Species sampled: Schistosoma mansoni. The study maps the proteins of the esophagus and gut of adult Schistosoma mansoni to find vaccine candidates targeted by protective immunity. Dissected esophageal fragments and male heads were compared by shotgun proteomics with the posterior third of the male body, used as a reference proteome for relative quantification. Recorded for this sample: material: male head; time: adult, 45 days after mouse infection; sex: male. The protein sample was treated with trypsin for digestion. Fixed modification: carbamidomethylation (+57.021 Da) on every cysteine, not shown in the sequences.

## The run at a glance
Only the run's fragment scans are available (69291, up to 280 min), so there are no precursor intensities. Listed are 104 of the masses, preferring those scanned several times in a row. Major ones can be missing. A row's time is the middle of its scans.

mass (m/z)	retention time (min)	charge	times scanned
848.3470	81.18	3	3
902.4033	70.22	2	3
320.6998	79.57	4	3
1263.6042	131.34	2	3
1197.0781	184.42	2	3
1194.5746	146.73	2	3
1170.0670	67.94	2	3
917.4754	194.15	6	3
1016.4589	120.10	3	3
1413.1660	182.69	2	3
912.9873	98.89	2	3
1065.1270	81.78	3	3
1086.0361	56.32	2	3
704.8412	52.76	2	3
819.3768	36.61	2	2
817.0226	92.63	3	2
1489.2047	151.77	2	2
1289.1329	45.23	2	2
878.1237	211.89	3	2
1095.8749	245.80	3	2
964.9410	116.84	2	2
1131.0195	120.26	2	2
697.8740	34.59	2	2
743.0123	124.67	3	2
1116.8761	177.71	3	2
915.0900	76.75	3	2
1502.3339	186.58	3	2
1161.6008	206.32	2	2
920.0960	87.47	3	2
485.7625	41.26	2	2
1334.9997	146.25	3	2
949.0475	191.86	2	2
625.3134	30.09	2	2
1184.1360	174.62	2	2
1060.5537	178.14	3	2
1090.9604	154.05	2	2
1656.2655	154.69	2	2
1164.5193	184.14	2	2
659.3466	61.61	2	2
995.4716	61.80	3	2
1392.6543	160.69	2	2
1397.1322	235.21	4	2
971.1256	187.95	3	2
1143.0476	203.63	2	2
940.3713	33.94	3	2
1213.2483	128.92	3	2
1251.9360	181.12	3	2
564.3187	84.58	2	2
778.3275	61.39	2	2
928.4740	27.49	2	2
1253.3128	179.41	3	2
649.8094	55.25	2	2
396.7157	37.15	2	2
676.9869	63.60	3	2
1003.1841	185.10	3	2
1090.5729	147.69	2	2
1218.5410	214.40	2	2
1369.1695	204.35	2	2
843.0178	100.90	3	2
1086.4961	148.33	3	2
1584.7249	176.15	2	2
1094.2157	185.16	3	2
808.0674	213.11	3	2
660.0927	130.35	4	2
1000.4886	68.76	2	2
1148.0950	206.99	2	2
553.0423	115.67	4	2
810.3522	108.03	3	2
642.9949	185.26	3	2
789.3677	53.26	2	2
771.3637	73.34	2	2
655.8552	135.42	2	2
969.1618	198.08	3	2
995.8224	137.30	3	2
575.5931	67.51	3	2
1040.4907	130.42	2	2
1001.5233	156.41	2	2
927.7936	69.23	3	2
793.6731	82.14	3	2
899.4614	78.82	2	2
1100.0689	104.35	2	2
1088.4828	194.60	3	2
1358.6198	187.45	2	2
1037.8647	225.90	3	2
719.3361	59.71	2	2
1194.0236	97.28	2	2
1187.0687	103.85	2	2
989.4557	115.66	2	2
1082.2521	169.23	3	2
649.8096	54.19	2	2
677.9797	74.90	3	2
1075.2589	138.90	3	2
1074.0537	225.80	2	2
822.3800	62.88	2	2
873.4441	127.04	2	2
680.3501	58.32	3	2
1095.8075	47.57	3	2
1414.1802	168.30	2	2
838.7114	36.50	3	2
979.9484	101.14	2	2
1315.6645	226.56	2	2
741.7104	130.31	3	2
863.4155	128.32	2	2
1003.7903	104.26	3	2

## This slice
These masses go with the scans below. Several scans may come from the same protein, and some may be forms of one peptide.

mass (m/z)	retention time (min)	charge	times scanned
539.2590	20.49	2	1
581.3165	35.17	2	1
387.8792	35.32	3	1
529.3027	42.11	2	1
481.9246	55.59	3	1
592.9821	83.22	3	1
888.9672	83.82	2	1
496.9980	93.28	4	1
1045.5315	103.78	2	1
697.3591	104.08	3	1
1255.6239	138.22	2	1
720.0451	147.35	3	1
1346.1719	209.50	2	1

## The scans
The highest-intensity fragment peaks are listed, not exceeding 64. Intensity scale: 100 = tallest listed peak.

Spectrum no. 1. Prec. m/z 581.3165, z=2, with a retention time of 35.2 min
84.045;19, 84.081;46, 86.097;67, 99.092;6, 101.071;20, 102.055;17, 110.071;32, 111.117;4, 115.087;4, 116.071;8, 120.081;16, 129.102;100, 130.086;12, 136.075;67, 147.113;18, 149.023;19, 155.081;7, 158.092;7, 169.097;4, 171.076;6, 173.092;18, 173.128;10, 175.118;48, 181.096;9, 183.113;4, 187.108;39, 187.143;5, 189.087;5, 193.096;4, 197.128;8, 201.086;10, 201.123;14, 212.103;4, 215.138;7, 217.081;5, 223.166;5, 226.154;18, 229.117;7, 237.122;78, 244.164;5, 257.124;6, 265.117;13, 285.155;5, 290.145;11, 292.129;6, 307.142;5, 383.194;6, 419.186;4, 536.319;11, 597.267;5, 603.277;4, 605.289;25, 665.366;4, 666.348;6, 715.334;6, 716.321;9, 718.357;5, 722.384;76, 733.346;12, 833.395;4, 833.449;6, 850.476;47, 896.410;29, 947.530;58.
Hits:
  DVPKGEYVVR (99%)
Marked peaks: imm. E-H2O (84.045) | imm. K-NH3 (84.081) | imm. E (102.055) | imm. Y (136.075) | y1-NH3 (158.092) | y1 (175.118) | a2 (187.108) | y4 (536.319) | y5 (665.366) | y6 (722.384) | y7-NH3 (833.449) | y7 (850.476) | y8 (947.530)
Likely also present: TYYQSVEDR (2+), giving b2 (265.117) | y2 (290.145) | y3 (419.186) | y5 (605.289) | y6 (733.346) | y7 (896.410)

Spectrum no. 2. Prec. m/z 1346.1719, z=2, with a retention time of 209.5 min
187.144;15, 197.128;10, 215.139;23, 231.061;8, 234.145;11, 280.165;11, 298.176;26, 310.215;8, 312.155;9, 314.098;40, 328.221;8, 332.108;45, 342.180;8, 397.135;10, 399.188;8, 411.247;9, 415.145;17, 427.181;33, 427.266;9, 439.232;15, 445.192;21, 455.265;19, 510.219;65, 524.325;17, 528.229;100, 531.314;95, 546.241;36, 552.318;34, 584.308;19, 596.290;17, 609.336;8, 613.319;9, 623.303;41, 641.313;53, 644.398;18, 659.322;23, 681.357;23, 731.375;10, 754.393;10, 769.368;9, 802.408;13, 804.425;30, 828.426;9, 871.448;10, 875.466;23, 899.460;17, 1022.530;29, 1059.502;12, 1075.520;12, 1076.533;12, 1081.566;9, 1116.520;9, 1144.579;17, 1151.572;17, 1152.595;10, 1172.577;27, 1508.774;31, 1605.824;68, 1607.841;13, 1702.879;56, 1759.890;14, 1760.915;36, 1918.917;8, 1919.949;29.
Hits:
  DDTITLICGPPPFIEFACLPSLSK (99%)
Marked peaks: int(TI-CO) (187.144) | int(TI-H2O) (197.128) | int(TI) (215.139) | b2 (231.061) | y2 (234.145) | int(LPS-H2O) (280.165) | int(LPS) (298.176) | int(ITL-H2O) (310.215) | b3-H2O (314.098) | int(ITL) (328.221) | b3 (332.108) | int(PPF) (342.180) | b4-H2O (427.181) | int(PPPF) (439.232) | b4 (445.192) | int(PPFI) (455.265) | b5-H2O (528.229) | y5 (531.314) | b5 (546.241) | int(PPPFI) (552.318) | int(PPFIE) (584.308) | b6-H2O (641.313) | y6 (644.398) | b6 (659.322) | int(PPPFIE) (681.357) | int(PPFIEF) (731.375) | b7-H2O (754.393) | y7 (804.425) | y16-H2O++ (871.448) | y8 (875.466) | y9 (1022.530) | y10 (1151.572) | y13 (1508.774) | y14 (1605.824) | y15 (1702.879) | y16 (1759.890) | y17 (1919.949)

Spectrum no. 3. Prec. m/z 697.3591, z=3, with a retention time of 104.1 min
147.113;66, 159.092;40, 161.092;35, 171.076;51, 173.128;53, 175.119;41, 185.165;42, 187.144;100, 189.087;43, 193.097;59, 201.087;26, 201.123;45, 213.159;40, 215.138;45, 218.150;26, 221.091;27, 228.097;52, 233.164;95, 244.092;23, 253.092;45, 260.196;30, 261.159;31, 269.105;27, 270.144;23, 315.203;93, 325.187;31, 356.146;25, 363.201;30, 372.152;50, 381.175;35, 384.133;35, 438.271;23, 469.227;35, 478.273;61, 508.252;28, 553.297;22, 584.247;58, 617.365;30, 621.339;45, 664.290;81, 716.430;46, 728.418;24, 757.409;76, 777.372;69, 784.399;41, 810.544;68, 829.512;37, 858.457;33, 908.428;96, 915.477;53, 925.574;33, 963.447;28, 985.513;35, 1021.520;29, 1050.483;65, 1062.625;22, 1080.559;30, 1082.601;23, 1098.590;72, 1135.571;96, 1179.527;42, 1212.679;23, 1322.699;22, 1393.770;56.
Hits:
  STGYVNEQILQEHIYPAK (90%)
Marked peaks: y1 (147.113) | a2 (161.092) | b2-H2O (171.076) | b2 (189.087) | y2-NH3 (201.123) | y2 (218.150) | b3-H2O (228.097) | y3 (315.203) | int(NEQ) (372.152) | y4 (478.273) | int(LQEH) (508.252) | y6 (728.418) | y8 (985.513) | y9 (1098.590) | y11-NH3 (1322.699)

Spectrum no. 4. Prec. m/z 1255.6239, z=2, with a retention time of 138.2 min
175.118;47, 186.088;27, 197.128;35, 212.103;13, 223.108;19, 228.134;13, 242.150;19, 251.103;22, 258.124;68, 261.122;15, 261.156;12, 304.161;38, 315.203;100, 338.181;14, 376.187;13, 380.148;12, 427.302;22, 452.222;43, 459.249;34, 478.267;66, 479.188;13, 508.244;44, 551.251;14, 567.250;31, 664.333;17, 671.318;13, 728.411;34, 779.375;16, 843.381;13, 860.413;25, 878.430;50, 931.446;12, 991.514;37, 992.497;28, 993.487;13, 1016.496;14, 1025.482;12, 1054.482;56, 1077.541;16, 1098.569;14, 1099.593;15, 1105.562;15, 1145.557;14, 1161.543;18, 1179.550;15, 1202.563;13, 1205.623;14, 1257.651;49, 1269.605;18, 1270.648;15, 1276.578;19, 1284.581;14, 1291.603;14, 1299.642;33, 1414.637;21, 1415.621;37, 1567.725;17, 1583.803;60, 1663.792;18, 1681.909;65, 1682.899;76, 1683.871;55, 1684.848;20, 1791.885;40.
Relative to scan 3, this peptide measures about 420.18 Da heavier. Recurring here: that scan's y3, y4 and y6.
Hits:
  WAYSTGYVNEQILQEHIYPAK (90%)
Marked peaks: b2 (258.124) | y3 (315.203) | y4 (478.267) | y6 (728.411) | y14 (1681.909) | y14 13C (1682.899)

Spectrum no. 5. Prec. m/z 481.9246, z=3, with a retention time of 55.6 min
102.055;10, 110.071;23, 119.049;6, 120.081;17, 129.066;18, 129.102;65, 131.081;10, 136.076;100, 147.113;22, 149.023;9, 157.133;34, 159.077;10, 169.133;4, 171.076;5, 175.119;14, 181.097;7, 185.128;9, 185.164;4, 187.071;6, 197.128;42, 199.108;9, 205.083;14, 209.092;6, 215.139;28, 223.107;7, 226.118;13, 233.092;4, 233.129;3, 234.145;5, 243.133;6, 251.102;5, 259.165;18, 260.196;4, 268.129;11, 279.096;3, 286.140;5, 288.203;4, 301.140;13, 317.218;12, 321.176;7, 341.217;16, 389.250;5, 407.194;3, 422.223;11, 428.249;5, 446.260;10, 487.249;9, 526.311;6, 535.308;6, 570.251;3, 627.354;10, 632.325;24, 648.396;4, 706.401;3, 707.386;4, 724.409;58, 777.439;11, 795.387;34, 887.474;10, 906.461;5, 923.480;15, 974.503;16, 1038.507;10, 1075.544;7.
Hits:
  SAIPTSYPTHTLR (99%)
Marked peaks: imm. H (110.071) | a2 (131.081) | imm. Y (136.076) | b2 (159.077) | y1 (175.119) | int(PTS-H2O) (268.129) | int(PTS) (286.140) | y2 (288.203) | y3 (389.250) | y4 (526.311) | y5 (627.354) | y6-H2O (706.401) | y6-NH3 (707.386) | y6 (724.409) | y7 (887.474) | y8 (974.503) | y9 (1075.544)

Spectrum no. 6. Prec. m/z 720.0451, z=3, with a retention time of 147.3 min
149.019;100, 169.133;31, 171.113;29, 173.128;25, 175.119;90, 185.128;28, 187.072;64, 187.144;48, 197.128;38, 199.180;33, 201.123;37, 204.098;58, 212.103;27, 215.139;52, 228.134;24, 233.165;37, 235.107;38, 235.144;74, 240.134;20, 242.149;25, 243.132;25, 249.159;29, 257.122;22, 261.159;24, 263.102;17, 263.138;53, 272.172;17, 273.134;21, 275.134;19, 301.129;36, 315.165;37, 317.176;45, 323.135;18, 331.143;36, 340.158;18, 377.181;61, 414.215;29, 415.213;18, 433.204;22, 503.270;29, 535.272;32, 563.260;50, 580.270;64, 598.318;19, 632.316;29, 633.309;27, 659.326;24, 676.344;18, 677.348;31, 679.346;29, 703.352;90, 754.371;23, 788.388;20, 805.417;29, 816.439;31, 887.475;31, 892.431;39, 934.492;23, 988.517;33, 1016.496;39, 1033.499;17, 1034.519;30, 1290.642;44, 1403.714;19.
Hits:
  LTTELSTPFVNQRWFYR (90%)
Marked peaks: y1 (175.119) | a2 (187.144) | b2-H2O (197.128) | b2 (215.139) | y3++ (243.132) | y5++ (414.215) | y7++ (535.272)

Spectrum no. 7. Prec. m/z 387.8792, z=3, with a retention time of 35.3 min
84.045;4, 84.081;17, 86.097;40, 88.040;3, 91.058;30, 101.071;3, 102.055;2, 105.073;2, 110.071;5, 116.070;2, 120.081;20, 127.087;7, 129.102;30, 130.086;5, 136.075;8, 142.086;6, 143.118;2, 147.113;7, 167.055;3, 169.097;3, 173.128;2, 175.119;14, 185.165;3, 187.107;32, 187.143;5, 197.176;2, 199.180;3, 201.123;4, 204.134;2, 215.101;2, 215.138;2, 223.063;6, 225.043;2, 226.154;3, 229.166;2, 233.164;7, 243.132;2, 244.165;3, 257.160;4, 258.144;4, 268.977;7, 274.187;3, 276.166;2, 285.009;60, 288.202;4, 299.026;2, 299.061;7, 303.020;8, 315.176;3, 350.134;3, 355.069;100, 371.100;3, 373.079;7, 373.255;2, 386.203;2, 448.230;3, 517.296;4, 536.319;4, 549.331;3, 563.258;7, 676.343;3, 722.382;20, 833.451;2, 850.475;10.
Same neutral mass as scan 1, at another charge and at about the same time. Recurring here: scan 1's y1, y4, y6 and y7.
Hits:
  DVPKGEYVVR (99%)
Marked peaks: imm. E-H2O (84.045) | imm. K-NH3 (84.081) | a1 (88.040) | imm. E (102.055) | imm. Y (136.075) | y1 (175.119) | a2 (187.107) | b2 (215.101) | y2-NH3 (257.160) | y2 (274.187) | y3 (373.255) | y4 (536.319) | y6 (722.382) | y7-NH3 (833.451) | y7 (850.475)

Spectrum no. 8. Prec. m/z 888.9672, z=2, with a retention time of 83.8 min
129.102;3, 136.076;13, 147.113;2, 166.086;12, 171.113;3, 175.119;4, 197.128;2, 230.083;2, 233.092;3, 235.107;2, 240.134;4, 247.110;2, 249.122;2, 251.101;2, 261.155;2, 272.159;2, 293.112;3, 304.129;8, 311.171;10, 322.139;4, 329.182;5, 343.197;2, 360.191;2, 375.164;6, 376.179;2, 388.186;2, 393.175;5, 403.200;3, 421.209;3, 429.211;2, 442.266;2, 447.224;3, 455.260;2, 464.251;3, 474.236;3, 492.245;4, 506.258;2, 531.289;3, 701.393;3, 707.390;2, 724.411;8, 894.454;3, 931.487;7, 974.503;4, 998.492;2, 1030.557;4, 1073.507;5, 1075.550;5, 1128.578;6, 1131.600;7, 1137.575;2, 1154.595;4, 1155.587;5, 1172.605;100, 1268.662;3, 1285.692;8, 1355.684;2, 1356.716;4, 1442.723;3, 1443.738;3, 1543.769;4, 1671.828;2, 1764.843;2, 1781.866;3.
Against scan 5, this peptide measures about 333.17 Da heavier. The peaks in common include scan 5's y1, y6, y8 and y9. Moved by the same mass: that scan's b2 to 492.245 (b5 here).
Hits:
  VAYSAIPTSYPTHTLR (99%)
Marked peaks: imm. Y (136.076) | b2 (171.113) | y1 (175.119) | int(YS-H2O) (233.092) | int(AY) (235.107) | int(YS) (251.101) | int(SAI) (272.159) | int(AYS-H2O) (304.129) | int(AYS) (322.139) | int(AYSA) (393.175) | b4-H2O (403.200) | b4 (421.209) | a5 (464.251) | b5-H2O (474.236) | b5 (492.245) | y6-NH3 (707.390) | y6 (724.411) | y8 (974.503) | y9 (1075.550) | y10-H2O (1154.595) | y10-NH3 (1155.587) | y10 (1172.605) | y11-NH3 (1268.662) | y11 (1285.692) | y12 (1356.716)

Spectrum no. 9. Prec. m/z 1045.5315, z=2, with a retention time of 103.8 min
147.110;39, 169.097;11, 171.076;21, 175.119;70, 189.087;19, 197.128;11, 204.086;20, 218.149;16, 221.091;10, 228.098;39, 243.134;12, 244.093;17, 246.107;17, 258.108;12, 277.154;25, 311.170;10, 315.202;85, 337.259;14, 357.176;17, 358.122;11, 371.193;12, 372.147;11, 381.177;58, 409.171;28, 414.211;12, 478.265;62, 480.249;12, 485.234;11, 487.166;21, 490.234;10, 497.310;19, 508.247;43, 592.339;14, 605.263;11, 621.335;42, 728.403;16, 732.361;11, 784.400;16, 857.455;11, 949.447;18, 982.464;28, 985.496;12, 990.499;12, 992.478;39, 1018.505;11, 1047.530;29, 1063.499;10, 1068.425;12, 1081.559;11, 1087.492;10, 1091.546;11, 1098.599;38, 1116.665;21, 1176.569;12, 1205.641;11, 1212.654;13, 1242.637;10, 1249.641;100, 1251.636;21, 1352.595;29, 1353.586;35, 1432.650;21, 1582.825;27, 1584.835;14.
The same neutral mass as scan 3, in a different charge state and at about the same time. The peaks in common include that scan's b2, y1, y2, y3, y4, y6, y8 and y9.
Hits:
  STGYVNEQILQEHIYPAK (99%)
Marked peaks: y1 (147.110) | b2-H2O (171.076) | b2 (189.087) | y2 (218.149) | b3-H2O (228.098) | b3 (246.107) | y3 (315.202) | int(EQI) (371.193) | a4 (381.177) | b4 (409.171) | int(HIY) (414.211) | y4 (478.265) | int(NEQI) (485.234) | b5-H2O (490.234) | b5 (508.247) | b6-NH3 (605.263) | y6 (728.403) | y7 (857.455) | y8 (985.496) | b9 (992.478) | y9-NH3 (1081.559) | y9 (1098.599) | y13 (1582.825)

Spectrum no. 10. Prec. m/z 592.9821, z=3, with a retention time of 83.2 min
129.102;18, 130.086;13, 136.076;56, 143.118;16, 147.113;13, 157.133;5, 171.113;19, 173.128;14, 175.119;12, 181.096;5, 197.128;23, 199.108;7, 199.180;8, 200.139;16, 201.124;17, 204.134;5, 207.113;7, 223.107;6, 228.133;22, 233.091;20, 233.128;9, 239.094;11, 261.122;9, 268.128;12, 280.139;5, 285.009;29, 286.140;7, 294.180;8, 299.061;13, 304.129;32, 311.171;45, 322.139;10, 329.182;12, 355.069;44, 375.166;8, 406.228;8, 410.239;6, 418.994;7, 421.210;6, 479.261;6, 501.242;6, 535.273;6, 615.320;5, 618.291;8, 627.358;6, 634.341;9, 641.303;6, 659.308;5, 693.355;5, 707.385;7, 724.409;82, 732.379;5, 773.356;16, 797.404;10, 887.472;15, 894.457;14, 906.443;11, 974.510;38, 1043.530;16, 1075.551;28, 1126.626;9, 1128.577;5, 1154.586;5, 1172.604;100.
Same neutral mass as scan 8, at another charge. Shared peaks include that scan's b2, b4, y1, y6, y8, y9 and y10.
Hits:
  VAYSAIPTSYPTHTLR (99%)
Marked peaks: imm. Y (136.076) | a2 (143.118) | b2 (171.113) | y1 (175.119) | int(PTS-H2O) (268.128) | int(PTS) (286.140) | int(AYS-H2O) (304.129) | int(AYS) (322.139) | b4 (421.210) | y5 (627.358) | y11-H2O++ (634.341) | y6-NH3 (707.385) | y6 (724.409) | y7 (887.472) | y8 (974.510) | y9 (1075.551) | y10-H2O (1154.586) | y10 (1172.604)

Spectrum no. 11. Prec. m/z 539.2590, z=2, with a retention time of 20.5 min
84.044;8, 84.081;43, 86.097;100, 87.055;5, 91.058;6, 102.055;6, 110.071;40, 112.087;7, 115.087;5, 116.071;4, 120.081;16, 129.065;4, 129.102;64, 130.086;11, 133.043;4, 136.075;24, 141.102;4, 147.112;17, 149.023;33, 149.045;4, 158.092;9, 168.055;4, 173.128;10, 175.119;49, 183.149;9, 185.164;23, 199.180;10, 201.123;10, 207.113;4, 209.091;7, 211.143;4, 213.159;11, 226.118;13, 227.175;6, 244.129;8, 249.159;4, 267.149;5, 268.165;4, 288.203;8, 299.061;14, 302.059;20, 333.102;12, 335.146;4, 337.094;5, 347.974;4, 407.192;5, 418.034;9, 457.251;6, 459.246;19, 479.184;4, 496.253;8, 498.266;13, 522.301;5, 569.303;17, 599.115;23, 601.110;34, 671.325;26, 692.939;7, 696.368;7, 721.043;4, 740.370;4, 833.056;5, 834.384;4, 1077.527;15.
Hits:
  DKYPN(deam)HFR (90%)
Marked peaks: imm. K-NH3 (84.081) | imm. H (110.071) | imm. R-NH3 (112.087) | imm. F (120.081) | imm. Y (136.075) | y1-NH3 (158.092) | y1 (175.119) | b2-H2O (226.118) | b2 (244.129) | b3 (407.192) | y3 (459.246) | y5 (671.325) | y6 (834.384)

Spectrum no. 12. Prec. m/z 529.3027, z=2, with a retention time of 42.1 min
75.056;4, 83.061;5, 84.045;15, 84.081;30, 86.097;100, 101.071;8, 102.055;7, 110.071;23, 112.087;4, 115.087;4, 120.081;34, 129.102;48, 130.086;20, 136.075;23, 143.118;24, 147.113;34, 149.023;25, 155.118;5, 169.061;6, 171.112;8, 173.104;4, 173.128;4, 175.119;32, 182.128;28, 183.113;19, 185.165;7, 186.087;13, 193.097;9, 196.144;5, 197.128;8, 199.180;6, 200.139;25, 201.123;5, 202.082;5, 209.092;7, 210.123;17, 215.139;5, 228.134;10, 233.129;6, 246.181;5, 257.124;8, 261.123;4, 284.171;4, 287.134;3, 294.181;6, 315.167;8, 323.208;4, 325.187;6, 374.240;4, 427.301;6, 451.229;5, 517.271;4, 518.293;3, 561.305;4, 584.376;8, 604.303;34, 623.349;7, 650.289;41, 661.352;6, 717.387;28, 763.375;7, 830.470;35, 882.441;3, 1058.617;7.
Hits:
  QVIISNVER (99%)
Marked peaks: imm. E-H2O (84.045) | imm. L/I (86.097) | a1 (101.071) | imm. E (102.055) | imm. R-NH3 (112.087) | y1 (175.119) | a2 (200.139) | b2-H2O (210.123) | b2 (228.134) | y2-NH3 (287.134) | int(ISN) (315.167) | b3-H2O (323.208) | y4 (517.271) | y5 (604.303) | y6 (717.387) | y7 (830.470)

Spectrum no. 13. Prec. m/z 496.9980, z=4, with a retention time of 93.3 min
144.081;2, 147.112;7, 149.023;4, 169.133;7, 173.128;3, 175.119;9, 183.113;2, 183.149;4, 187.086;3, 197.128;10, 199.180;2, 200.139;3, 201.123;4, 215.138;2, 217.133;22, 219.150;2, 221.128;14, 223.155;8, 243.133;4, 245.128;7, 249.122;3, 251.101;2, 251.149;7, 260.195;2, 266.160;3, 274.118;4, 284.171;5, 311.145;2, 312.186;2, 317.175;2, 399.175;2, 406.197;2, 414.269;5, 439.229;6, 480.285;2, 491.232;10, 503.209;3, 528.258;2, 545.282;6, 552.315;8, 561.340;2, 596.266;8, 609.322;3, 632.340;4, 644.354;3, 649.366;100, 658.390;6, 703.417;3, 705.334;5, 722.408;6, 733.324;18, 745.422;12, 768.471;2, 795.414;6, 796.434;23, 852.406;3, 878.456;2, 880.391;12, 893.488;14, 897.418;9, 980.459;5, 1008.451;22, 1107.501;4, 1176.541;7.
Hits:
  HIETDHFQVSFVFNHK (99%)
Marked peaks: y1 (147.112) | a2 (223.155) | b2 (251.149) | y2-H2O (266.160) | y2 (284.171) | int(FNH) (399.175) | y4-NH3 (528.258) | y4 (545.282) | b5 (596.266) | y5 (644.354) | a6 (705.334) | b6 (733.324) | y7 (878.456) | b7 (880.391) | a8 (980.459) | b8 (1008.451) | b10-H2O (1176.541)
Likely also present: VPFPLTYR (2+), giving y1 (175.119) | b2 (197.128) | y3 (439.229) | y4 (552.315) | y5 (649.366) | y6 (796.434) | y7 (893.488)

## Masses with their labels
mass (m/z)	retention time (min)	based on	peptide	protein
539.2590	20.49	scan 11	DKYPN(deam)HFR	NADH-cytochrome b5 reductase (G4LXR9)
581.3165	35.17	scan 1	DVPKGEYVVR	Translocon-associated protein subunit delta (G4VHM6)
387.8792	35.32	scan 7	DVPKGEYVVR	Translocon-associated protein subunit delta (G4VHM6)
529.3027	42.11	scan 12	QVIISNVER	Putative cop-coated vesicle membrane protein P24 (Emp24/gp25l family) (G4V867)
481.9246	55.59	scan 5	SAIPTSYPTHTLR	Putative cop-coated vesicle membrane protein P24 (Emp24/gp25l family) (G4V867)
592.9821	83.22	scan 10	VAYSAIPTSYPTHTLR	Putative cop-coated vesicle membrane protein P24 (Emp24/gp25l family) (G4V867)
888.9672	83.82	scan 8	VAYSAIPTSYPTHTLR	Putative cop-coated vesicle membrane protein P24 (Emp24/gp25l family) (G4V867)
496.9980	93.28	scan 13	HIETDHFQVSFVFNHK	Translocon-associated protein subunit delta (G4VHM6)
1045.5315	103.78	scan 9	STGYVNEQILQEHIYPAK	NADH-cytochrome b5 reductase (G4LXR9)
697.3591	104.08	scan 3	STGYVNEQILQEHIYPAK	NADH-cytochrome b5 reductase (G4LXR9)
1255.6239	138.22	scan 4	WAYSTGYVNEQILQEHIYPAK	NADH-cytochrome b5 reductase (G4LXR9)
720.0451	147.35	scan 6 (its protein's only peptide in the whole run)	LTTELSTPFVNQRWFYR	TLC domain-containing protein (A0A3Q0KQN8) (rests on one peptide)
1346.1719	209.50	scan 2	DDTITLICGPPPFIEFACLPSLSK	NADH-cytochrome b5 reductase (G4LXR9)

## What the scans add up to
- Scans 1, 7 and 13: 2 peptides of Translocon-associated protein subunit delta (G4VHM6). These scans cover residues 72-97 of its 162 residues.
- Scans 2, 3, 4, 9 and 11: 4 peptides of NADH-cytochrome b5 reductase (G4LXR9). These scans cover residues 230-237 and 249-293 of its 304 residues.
- Scans 5, 8, 10 and 12: 3 peptides of Putative cop-coated vesicle membrane protein P24 (Emp24/gp25l family) (G4V867). These scans cover residues 67-75 and 206-221 of its 222 residues.